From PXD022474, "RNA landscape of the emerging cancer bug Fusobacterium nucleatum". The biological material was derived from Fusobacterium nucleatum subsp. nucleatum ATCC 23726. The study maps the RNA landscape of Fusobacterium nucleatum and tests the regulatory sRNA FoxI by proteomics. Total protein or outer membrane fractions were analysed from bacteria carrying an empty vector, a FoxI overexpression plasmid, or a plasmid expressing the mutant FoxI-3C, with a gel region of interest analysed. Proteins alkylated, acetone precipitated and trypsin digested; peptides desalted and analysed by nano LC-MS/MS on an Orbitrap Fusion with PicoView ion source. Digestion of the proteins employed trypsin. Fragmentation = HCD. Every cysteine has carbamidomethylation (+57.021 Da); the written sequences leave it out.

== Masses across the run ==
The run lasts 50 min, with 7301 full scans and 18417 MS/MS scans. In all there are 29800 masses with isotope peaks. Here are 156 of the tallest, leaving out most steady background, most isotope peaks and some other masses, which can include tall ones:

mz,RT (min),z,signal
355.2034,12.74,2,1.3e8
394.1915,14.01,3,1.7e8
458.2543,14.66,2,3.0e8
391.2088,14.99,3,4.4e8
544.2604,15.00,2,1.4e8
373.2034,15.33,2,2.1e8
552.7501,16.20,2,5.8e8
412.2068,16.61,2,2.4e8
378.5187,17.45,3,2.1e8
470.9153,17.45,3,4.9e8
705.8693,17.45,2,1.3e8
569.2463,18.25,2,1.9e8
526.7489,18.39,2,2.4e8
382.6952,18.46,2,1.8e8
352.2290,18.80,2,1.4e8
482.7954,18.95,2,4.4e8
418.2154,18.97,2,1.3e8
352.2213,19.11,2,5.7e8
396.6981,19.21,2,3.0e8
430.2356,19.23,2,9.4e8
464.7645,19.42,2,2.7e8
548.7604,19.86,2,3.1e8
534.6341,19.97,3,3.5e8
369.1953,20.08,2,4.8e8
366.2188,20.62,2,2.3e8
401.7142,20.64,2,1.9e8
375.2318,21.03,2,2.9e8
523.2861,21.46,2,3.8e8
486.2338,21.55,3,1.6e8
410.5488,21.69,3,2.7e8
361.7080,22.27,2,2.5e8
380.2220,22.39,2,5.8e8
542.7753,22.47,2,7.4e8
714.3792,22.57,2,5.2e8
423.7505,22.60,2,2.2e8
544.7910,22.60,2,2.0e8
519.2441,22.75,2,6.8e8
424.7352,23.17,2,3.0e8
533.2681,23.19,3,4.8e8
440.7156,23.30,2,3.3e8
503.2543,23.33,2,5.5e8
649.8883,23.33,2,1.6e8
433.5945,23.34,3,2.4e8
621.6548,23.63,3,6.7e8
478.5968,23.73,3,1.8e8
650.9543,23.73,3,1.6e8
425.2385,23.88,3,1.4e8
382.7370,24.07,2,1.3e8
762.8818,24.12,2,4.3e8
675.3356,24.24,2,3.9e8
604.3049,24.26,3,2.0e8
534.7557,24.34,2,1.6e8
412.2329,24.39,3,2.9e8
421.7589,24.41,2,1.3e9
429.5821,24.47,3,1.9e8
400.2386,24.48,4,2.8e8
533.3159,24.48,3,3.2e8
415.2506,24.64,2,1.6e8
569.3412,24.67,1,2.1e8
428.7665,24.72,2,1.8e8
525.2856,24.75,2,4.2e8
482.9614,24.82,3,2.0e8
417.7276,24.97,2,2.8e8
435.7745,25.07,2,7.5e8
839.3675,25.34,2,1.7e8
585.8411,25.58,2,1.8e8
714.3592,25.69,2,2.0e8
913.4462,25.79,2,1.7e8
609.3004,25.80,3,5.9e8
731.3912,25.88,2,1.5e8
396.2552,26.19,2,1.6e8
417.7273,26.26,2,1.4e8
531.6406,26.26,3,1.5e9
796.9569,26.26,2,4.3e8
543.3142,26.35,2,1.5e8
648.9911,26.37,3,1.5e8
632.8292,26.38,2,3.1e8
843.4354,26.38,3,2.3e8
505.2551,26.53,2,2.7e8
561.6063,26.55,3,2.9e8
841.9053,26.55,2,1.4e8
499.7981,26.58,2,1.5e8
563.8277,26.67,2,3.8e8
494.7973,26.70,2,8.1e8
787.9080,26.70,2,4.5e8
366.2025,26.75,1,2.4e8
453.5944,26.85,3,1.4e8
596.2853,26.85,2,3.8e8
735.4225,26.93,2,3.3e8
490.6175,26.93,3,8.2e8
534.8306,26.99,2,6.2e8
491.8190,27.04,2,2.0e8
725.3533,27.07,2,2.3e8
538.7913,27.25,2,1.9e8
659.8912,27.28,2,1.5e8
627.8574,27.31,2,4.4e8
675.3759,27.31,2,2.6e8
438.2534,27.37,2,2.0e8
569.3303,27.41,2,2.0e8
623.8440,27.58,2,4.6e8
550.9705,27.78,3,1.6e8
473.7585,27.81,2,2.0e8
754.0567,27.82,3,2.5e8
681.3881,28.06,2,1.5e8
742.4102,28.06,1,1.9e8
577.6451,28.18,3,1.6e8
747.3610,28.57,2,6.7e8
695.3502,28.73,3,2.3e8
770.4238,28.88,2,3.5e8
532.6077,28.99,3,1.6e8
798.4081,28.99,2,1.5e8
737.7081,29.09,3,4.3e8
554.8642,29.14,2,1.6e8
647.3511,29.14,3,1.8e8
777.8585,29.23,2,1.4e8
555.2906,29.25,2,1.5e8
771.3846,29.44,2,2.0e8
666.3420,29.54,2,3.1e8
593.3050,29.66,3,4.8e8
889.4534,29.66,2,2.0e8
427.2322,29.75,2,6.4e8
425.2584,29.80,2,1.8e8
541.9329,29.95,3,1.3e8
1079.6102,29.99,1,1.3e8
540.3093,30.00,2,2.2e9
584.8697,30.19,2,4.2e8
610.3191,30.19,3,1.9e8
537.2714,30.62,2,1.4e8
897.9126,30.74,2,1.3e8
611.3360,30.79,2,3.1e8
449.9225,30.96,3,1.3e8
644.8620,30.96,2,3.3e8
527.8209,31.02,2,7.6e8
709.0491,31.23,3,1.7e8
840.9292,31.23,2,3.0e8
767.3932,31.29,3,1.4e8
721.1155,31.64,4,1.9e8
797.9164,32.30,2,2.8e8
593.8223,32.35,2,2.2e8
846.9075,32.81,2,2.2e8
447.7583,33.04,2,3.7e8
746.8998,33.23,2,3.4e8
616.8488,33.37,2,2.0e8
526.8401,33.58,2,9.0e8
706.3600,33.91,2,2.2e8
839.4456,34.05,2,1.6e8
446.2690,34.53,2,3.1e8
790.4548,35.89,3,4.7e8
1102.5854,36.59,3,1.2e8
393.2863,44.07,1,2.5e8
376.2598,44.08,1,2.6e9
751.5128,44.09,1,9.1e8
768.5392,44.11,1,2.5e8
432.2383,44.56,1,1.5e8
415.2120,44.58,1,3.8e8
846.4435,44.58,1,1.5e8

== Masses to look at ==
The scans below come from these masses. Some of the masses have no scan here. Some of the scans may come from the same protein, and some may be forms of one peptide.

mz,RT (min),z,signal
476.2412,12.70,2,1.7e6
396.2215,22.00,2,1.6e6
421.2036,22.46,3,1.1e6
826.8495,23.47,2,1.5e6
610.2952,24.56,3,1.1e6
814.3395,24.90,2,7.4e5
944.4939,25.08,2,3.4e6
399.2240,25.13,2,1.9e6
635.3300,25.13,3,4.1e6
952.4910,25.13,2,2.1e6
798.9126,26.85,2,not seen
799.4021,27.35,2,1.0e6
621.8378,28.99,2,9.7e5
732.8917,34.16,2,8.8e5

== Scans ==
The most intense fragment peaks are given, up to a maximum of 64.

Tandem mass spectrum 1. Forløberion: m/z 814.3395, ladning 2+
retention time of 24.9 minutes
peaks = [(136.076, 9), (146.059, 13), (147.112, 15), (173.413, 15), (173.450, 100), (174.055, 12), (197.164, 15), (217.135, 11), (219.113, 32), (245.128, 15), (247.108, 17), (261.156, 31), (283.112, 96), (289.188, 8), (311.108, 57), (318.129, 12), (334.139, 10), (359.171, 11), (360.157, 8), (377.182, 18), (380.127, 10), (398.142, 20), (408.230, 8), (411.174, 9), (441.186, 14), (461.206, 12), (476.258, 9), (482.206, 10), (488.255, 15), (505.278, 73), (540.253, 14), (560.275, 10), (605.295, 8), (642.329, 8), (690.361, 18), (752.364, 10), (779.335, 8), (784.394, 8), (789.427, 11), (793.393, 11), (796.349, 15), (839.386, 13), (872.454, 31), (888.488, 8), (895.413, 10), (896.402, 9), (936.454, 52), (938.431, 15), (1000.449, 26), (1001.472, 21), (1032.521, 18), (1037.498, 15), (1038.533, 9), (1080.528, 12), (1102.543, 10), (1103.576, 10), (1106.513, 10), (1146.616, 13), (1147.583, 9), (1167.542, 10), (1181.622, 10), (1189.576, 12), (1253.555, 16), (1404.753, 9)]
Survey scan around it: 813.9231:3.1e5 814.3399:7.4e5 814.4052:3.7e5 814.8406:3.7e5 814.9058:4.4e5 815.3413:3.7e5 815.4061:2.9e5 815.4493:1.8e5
Proposed peptide: M(ox)YSETPSFEVMM(diox)K (45%); else M(ox)YSETPSFEVM(diox)MK (40%)
Protein: Uncharacterized protein (HMPREF0397_1984, D5RFJ9)
Peaks accounted for (top candidate): 136.08 = imm. Y, 147.11 = y1, 247.11 = b2-CH4SO, 283.11 = a2, 311.11 = b2, 318.13 = int SET, 334.14 = b3-CH4SO, 360.16 = int EVM, 380.13 = b3-H2O, 398.14 = b3, 441.19 = y3, 461.21 = int PSFE, 540.25 = y4, 560.28 = int PSFEV, 1000.45 = y8

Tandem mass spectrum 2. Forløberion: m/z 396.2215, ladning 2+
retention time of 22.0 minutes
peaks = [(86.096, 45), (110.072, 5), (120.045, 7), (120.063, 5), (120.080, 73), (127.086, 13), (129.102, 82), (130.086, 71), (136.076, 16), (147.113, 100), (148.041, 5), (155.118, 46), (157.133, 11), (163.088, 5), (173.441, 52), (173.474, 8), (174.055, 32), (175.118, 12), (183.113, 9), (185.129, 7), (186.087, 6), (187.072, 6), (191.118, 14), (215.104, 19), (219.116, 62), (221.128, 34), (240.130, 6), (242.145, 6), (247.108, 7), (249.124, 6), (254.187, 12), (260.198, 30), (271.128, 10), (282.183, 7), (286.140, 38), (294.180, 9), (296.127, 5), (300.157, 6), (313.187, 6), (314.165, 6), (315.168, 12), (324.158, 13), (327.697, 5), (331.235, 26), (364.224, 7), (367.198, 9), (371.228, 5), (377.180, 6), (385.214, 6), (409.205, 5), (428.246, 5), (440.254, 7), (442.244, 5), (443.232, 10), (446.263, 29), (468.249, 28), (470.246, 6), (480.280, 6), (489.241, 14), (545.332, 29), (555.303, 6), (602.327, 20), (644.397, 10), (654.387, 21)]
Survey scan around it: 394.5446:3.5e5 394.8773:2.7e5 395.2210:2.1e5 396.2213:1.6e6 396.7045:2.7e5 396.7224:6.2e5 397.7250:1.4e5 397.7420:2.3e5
Proposed peptide: M(ox)VVDALK (99%)
Protein: Uncharacterized protein (HMPREF0397_1984, D5RFJ9)
Peaks accounted for: 86.10 = imm. L/I, 129.10 = y1-H2O, 130.09 = y1-NH3, 147.11 = y1, 183.11 = b2-CH4SO, 219.12 = a2, 247.11 = b2, 260.20 = y2, 282.18 = b3-CH4SO, 286.14 = int VDA, 300.16 = int DAL, 331.24 = y3, 364.22 = precursor-CH4SO 2+, 428.25 = y4-H2O, 446.26 = y4, 468.25 = b5-CH4SO, 545.33 = y5, 644.40 = y6

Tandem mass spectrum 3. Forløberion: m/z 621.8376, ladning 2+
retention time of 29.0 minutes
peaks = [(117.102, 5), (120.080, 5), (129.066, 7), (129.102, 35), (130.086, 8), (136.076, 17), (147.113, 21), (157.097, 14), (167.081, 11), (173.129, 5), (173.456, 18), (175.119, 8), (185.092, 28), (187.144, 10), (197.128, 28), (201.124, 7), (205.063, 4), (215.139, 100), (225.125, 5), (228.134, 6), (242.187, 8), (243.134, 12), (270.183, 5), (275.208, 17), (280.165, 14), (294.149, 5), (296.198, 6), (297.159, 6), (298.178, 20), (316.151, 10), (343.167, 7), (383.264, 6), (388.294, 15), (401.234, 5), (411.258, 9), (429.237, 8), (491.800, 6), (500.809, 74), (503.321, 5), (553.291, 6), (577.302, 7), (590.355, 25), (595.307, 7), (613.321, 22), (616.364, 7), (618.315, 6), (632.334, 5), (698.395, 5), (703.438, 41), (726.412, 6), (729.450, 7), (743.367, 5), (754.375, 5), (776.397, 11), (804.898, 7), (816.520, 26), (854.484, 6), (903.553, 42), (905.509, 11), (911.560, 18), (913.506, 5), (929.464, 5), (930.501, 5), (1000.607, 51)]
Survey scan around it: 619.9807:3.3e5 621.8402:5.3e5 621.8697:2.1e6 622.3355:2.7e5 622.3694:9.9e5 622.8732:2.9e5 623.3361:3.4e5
Proposed peptide: ITVTLIYEM(diox)K (35%); else anything else (65%)
Protein: Acetyl-CoA C-acetyltransferase (atoB, D5RE94), if the peptide is right
Peaks accounted for: 129.10 = y1-H2O, 130.09 = y1-NH3, 136.08 = imm. Y, 147.11 = y1, 187.14 = a2, 197.13 = b2-H2O, 215.14 = b2, 296.20 = b3-H2O, 613.32 = precursor-NH3 2+, 929.46 = y7

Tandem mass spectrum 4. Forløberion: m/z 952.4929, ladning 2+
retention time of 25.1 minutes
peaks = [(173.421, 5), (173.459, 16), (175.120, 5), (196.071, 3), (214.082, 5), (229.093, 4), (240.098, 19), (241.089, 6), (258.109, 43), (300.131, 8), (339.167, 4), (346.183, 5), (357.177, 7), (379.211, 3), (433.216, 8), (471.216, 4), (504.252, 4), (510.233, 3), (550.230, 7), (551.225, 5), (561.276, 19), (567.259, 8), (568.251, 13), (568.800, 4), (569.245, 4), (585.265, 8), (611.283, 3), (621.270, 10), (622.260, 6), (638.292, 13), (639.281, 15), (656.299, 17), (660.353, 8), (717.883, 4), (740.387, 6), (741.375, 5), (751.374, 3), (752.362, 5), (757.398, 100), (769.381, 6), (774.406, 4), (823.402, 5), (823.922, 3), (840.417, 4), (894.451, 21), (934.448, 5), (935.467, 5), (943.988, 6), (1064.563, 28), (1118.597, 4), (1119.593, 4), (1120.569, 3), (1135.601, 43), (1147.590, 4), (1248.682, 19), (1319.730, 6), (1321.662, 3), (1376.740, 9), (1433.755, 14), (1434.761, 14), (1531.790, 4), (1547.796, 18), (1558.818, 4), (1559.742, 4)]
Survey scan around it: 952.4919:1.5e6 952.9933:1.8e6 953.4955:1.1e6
Proposed peptide: (ac)-TNVNGGAIALGHPVGASGNR (60%); else anything else (40%)
Protein: Acetyl-CoA C-acetyltransferase (atoB, D5RE94), if the peptide is right
Peaks accounted for: 175.12 = y1, 229.09 = int NGG, 240.10 = b2-H2O, 258.11 = b2, 300.13 = int NGGA, 339.17 = b3-H2O, 346.18 = y3, 357.18 = b3, 379.21 = int ALGH, 433.22 = y4, 471.22 = b4, 504.25 = y5, 510.23 = b5-H2O, 561.28 = y6, 567.26 = b6-H2O, 585.27 = b6, 638.29 = b7-H2O, 639.28 = b7-NH3, 656.30 = b7, 660.35 = y7, 751.37 = b8-H2O, 752.36 = b8-NH3, 757.40 = y8, 769.38 = b8, 774.41 = y17 2+, 823.40 = b9-NH3, 840.42 = b9, 894.45 = y9, 934.45 = y10-NH3, 943.99 = precursor-NH3 2+, 1064.56 = y11, 1119.59 = a12, 1135.60 = y12, 1147.59 = b12, 1248.68 = y13, 1319.73 = y14, 1376.74 = y15, 1433.76 = y16, 1434.76 = y16 M+1, 1547.80 = y17, 1558.82 = b17

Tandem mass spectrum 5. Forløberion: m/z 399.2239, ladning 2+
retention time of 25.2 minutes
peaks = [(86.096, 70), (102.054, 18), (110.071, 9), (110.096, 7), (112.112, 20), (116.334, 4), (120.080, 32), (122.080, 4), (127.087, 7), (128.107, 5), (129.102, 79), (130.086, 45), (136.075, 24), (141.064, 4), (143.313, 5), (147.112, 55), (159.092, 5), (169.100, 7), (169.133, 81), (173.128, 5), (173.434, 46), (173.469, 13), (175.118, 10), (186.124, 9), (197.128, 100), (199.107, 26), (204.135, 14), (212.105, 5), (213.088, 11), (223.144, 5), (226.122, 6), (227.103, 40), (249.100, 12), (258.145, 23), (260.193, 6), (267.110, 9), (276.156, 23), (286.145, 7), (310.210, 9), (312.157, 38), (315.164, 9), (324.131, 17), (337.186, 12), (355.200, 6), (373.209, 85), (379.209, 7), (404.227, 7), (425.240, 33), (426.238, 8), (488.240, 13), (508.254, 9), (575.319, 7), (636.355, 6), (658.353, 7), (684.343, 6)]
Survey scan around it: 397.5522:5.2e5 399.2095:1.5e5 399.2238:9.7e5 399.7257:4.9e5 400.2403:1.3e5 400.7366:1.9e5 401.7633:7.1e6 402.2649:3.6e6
Proposed peptide: no reliable match

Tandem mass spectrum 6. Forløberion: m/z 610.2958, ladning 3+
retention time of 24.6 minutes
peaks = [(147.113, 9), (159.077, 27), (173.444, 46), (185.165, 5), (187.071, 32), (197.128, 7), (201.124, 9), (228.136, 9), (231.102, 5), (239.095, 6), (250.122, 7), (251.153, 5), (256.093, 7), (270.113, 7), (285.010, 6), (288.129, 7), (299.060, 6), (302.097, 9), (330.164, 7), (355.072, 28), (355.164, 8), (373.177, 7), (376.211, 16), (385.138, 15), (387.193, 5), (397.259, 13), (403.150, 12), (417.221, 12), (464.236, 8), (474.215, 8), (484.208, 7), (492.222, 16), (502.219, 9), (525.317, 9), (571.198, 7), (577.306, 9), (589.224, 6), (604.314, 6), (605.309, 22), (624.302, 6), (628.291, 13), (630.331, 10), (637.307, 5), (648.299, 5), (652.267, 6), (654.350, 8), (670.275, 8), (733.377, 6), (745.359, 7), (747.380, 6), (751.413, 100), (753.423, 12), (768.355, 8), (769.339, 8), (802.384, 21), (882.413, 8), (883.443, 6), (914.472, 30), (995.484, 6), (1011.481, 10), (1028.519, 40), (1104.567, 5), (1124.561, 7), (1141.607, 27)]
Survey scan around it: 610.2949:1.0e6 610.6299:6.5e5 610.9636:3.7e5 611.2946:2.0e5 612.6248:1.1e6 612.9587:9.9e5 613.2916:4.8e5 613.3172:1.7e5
Proposed peptide: ADDGTEVINYPEQHIK (99%)
Protein: Uncharacterized protein (HMPREF0397_1984, D5RFJ9)
Peaks accounted for: 147.11 = y1, 159.08 = a2, 187.07 = b2, 228.14 = int IN, 251.15 = int HI, 302.10 = b3, 355.16 = int PEQ, 376.21 = y6 2+, 397.26 = y3, 403.15 = int DGTE, 492.22 = int PEQH, 525.32 = y4, 571.20 = b6-H2O, 605.31 = int PEQHI, 654.35 = y5, 670.28 = b7-H2O, 751.41 = y6, 914.47 = y7, 1011.48 = y8-NH3, 1028.52 = y8, 1124.56 = y9-NH3, 1141.61 = y9

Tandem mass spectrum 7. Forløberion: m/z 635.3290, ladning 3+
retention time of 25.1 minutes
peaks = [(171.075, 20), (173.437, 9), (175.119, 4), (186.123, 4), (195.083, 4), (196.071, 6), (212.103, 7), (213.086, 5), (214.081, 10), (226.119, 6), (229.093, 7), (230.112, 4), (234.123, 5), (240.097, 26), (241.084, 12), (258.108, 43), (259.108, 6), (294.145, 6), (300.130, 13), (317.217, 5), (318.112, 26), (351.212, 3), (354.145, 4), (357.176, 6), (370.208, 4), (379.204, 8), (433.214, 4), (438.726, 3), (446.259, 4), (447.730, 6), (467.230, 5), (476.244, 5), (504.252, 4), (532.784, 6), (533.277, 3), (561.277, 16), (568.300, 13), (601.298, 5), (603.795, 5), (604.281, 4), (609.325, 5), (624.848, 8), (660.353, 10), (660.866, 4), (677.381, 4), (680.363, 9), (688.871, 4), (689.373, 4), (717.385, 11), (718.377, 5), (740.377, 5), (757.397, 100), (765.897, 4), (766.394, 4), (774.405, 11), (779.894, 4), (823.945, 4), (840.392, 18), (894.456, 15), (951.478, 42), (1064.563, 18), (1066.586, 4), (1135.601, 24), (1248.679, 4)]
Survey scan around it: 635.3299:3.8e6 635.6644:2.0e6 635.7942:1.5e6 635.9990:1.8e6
Proposed peptide: (ac)-TNVNGGAIALGHPVGASGNR (80%); else anything else (20%)
Protein: Acetyl-CoA C-acetyltransferase (atoB, D5RE94), if the peptide is right
Peaks accounted for: 175.12 = y1, 229.09 = int NGG, 230.11 = a2, 240.10 = b2-H2O, 241.08 = b2-NH3, 258.11 = b2, 300.13 = int NGGA, 357.18 = b3, 379.20 = y8 2+, 433.21 = y4, 438.73 = y9-H2O 2+, 447.73 = y9 2+, 467.23 = y10-H2O 2+, 476.24 = y10 2+, 504.25 = y5, 532.78 = y11 2+, 561.28 = y6, 568.30 = y12 2+, 624.85 = y13 2+, 660.35 = y7, 680.36 = y15-NH3 2+, 688.87 = y15 2+, 689.37 = y15 2+ M+1, 717.39 = y16 2+, 740.38 = y8-NH3, 757.40 = y8, 765.90 = y17-NH3 2+, 766.39 = y17-NH3 2+ M+1, 774.41 = y17 2+, 779.89 = b17 2+, 823.95 = y18 2+, 894.46 = y9, 951.48 = y10, 1064.56 = y11, 1135.60 = y12, 1248.68 = y13

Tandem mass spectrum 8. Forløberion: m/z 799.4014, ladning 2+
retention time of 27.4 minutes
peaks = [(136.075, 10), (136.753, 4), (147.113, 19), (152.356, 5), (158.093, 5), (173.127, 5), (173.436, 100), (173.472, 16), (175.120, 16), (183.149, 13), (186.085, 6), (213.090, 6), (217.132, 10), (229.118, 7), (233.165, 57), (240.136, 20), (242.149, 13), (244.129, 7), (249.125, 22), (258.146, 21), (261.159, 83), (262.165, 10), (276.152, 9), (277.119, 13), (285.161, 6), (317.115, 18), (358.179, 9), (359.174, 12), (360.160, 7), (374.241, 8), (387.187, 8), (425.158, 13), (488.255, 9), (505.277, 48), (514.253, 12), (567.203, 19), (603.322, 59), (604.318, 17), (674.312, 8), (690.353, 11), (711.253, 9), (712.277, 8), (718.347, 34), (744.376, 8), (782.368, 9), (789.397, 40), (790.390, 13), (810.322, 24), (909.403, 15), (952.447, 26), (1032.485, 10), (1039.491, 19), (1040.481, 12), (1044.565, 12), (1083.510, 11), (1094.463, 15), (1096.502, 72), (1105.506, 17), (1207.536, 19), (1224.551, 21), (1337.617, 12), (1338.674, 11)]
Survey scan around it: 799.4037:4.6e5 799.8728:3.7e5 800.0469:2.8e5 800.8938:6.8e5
Proposed peptide: IFLQGSYAN(deam)NTNVR (95%)
Protein: Uncharacterized protein (HMPREF0397_1984, D5RFJ9)
Peaks accounted for: 136.08 = imm. Y, 158.09 = y1-NH3, 175.12 = y1, 186.09 = int QG, 233.17 = a2, 242.15 = int LQ, 261.16 = b2, 374.24 = b3, 603.32 = y5, 718.35 = y6, 789.40 = y7, 790.39 = precursor-H2O 2+, 952.45 = y8, 1039.49 = y9, 1096.50 = y10, 1207.54 = y11-NH3, 1224.55 = y11

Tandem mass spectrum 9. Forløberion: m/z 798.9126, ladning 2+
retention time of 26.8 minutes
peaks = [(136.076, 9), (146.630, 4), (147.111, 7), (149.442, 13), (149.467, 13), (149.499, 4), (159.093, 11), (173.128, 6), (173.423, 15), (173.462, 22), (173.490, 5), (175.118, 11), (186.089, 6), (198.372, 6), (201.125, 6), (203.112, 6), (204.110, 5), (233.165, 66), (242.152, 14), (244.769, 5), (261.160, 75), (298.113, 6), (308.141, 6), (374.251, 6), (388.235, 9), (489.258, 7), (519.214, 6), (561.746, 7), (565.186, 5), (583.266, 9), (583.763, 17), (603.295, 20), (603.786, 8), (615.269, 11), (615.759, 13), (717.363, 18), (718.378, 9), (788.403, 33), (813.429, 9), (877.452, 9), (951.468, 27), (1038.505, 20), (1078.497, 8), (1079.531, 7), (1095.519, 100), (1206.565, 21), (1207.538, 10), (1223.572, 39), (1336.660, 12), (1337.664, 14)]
Relative to scan 8, this peptide measures about 0.98 Da lighter. The peaks in common include scan 8's b2, b3 and y1. Moved by the same mass: that scan's y6 to 717.36, y7 to 788.40, y8 to 951.47, y9 to 1038.51, y10 to 1095.52.
Proposed peptide: IFLQGSYANNTNVR (99%)
Protein: Uncharacterized protein (HMPREF0397_1984, D5RFJ9)
Peaks accounted for: 136.08 = imm. Y, 175.12 = y1, 186.09 = int QG, 233.17 = a2, 242.15 = int LQ, 261.16 = b2, 374.25 = b3, 388.24 = y3, 603.30 = y11-H2O 2+, 603.79 = y11-NH3 2+, 717.36 = y6, 788.40 = y7, 951.47 = y8, 1038.51 = y9, 1078.50 = y10-NH3, 1095.52 = y10, 1206.57 = y11-NH3, 1223.57 = y11, 1336.66 = y12, 1337.66 = y12 M+1

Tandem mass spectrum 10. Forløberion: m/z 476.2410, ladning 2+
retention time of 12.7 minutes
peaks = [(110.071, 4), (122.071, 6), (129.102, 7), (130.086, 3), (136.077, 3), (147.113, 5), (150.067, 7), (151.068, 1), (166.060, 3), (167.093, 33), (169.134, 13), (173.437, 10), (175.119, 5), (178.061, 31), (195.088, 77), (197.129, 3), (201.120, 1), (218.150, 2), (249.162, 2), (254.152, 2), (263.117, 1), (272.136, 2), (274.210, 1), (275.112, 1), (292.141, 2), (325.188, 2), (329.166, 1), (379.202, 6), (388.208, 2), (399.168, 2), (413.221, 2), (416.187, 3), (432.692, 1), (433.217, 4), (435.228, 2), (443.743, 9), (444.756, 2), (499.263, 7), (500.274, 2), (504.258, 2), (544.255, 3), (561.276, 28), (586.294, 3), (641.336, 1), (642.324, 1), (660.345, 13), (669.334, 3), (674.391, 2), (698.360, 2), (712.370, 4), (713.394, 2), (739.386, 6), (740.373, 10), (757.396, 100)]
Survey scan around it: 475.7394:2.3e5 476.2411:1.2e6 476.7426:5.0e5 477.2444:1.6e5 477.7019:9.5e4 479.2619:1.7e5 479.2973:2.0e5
Proposed peptide: GHPVGASGNR (99%)
Protein: Acetyl-CoA C-acetyltransferase (atoB, D5RE94)
Peaks accounted for: 110.07 = imm. H, 167.09 = a2, 169.13 = int PV-CO, 175.12 = y1, 195.09 = b2, 197.13 = int PV, 254.15 = int PVG, 272.14 = y2-NH3, 292.14 = b3, 325.19 = int PVGA, 379.20 = y8 2+, 416.19 = y4-NH3, 433.22 = y4, 504.26 = y5, 544.26 = y6-NH3, 561.28 = y6, 660.35 = y7, 739.39 = y8-H2O, 740.37 = y8-NH3, 757.40 = y8

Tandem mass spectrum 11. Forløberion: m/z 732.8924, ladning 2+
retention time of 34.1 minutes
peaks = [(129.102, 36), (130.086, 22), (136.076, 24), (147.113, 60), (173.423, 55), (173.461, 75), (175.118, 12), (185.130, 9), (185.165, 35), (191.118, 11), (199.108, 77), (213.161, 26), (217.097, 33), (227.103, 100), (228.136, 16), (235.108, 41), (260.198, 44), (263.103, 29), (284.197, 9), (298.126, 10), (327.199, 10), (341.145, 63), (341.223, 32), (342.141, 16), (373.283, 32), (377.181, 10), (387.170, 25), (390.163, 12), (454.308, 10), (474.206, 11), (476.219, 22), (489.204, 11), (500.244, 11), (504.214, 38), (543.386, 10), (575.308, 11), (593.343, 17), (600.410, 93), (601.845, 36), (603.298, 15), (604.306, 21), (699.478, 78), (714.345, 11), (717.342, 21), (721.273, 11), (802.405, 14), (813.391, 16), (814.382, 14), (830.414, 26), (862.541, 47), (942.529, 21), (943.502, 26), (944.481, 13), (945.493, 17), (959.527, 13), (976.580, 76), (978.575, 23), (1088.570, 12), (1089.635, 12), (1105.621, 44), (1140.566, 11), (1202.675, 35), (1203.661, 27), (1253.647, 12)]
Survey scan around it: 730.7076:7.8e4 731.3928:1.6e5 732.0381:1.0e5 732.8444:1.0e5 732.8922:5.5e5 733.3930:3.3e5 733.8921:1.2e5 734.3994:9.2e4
Proposed peptide: FDPENYVGGILIK (99%)
Protein: Uncharacterized protein (HMPREF0397_1984, D5RFJ9)
Peaks accounted for: 129.10 = y1-H2O, 130.09 = y1-NH3, 136.08 = imm. Y, 147.11 = y1, 228.14 = int GGI, 235.11 = a2, 260.20 = y2, 263.10 = b2, 284.20 = int GIL, 341.15 = int PEN, 342.14 = b3-H2O, 373.28 = y3, 377.18 = int NYV, 489.20 = b4, 504.21 = int PENY, 543.39 = y5, 600.41 = y6, 601.85 = y11 2+, 699.48 = y7, 862.54 = y8, 976.58 = y9, 1105.62 = y10, 1202.68 = y11

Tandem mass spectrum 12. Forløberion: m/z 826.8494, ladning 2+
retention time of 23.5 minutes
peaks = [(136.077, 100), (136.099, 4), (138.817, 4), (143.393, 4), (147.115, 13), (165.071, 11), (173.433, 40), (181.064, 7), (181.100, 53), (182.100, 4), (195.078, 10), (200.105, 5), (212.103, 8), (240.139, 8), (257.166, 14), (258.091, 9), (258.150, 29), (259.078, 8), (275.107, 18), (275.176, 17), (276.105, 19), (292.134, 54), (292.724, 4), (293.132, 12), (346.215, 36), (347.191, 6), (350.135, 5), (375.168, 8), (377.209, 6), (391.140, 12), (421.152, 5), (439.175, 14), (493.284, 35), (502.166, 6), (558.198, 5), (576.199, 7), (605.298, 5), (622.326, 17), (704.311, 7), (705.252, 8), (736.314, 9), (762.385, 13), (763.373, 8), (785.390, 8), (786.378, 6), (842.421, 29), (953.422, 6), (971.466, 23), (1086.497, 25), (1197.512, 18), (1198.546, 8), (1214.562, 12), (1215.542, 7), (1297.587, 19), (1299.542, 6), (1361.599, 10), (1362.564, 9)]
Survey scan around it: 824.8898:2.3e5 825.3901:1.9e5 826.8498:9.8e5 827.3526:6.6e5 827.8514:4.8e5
Proposed peptide: YQM(ox)QDEGYEFAQK (99%)
Protein: Uncharacterized protein (HMPREF0397_1984, D5RFJ9)
Peaks accounted for: 136.08 = imm. Y, 147.12 = y1, 200.11 = int AQ, 257.17 = y2-H2O, 258.15 = y2-NH3, 275.11 = b2-NH3, 275.18 = y2, 276.11 = int QM(ox), 292.13 = b2, 346.22 = y3, 439.18 = b3, 493.28 = y4, 605.30 = y5-NH3, 622.33 = y5, 736.31 = y12-H2O 2+, 785.39 = y6, 842.42 = y7, 971.47 = y8, 1086.50 = y9, 1197.51 = y10-NH3, 1214.56 = y10, 1297.59 = y11-CH4SO, 1361.60 = y11

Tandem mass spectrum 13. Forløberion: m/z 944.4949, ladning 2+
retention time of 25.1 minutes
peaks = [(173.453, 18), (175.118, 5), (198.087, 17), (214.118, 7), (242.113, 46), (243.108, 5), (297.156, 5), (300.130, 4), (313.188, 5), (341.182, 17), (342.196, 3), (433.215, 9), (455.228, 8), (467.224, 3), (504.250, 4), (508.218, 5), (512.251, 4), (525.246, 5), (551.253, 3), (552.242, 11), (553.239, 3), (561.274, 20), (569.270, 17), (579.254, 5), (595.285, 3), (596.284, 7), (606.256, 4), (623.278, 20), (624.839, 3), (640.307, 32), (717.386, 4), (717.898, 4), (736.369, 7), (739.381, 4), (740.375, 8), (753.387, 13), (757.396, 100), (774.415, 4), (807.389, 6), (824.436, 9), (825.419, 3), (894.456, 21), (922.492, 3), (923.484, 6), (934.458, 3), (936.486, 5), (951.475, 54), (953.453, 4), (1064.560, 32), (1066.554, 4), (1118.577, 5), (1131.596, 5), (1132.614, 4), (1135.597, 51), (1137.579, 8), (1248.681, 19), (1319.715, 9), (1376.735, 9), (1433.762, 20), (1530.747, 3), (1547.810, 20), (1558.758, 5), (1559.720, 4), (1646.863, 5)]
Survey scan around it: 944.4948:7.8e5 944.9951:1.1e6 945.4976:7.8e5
Against scan 10, the neutral mass is about 936.51 Da heavier. The peaks in common include that scan's y1, y4, y5, y6 and y8. Shifted by that mass: that scan's b2 to 1131.60 (b12 here).
Proposed peptide: (+26)-TNVNGGAIALGHPVGASGNR (65%); else anything else (35%)
Protein: Acetyl-CoA C-acetyltransferase (atoB, D5RE94), if the peptide is right
Peaks accounted for: 175.12 = y1, 214.12 = a2, 242.11 = b2, 300.13 = int NGGA, 313.19 = a3, 341.18 = b3, 433.22 = y4, 455.23 = b4, 504.25 = y5, 512.25 = b5, 551.25 = b6-H2O, 552.24 = b6-NH3, 561.27 = y6, 569.27 = b6, 623.28 = b7-NH3, 624.84 = y13 2+, 640.31 = b7, 717.39 = y16 2+, 736.37 = b8-NH3, 739.38 = y8-H2O, 740.38 = y8-NH3, 753.39 = b8, 757.40 = y8, 774.42 = y17 2+, 807.39 = b9-NH3, 824.44 = b9, 894.46 = y9, 934.46 = y10-NH3, 951.48 = y10, 1064.56 = y11, 1118.58 = y12-NH3, 1131.60 = b12, 1135.60 = y12, 1248.68 = y13, 1319.72 = y14, 1376.74 = y15, 1433.76 = y16, 1547.81 = y17, 1646.86 = y18

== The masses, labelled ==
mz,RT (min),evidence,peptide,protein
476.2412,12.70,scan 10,GHPVGASGNR,atoB
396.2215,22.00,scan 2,M(ox)VVDALK,Uncharacterized protein (D5RFJ9)
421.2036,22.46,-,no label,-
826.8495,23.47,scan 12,YQM(ox)QDEGYEFAQK,Uncharacterized protein (D5RFJ9)
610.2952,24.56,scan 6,ADDGTEVINYPEQHIK,Uncharacterized protein (D5RFJ9)
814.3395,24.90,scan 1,M(ox)YSETPSFEVMM(diox)K (site uncertain),Uncharacterized protein (D5RFJ9)
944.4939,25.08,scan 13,(+26)-TNVNGGAIALGHPVGASGNR (uncertain),"atoB, if the peptide is right"
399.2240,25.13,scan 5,no label,-
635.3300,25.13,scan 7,(ac)-TNVNGGAIALGHPVGASGNR (uncertain),"atoB, if the peptide is right"
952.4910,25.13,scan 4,(ac)-TNVNGGAIALGHPVGASGNR (uncertain),"atoB, if the peptide is right"
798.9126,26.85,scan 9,IFLQGSYANNTNVR,Uncharacterized protein (D5RFJ9)
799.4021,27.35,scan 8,IFLQGSYAN(deam)NTNVR,Uncharacterized protein (D5RFJ9)
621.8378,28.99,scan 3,ITVTLIYEM(diox)K (only a guess),"atoB, if the peptide is right"
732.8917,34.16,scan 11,FDPENYVGGILIK,Uncharacterized protein (D5RFJ9)

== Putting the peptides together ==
- Scans 1, 2, 6, 8, 9, 11 and 12: 6 peptides of Uncharacterized protein (HMPREF0397_1984, D5RFJ9). These scans cover residues 29-35, 48-60, 69-82, 173-201 and 226-238 of its 318 residues.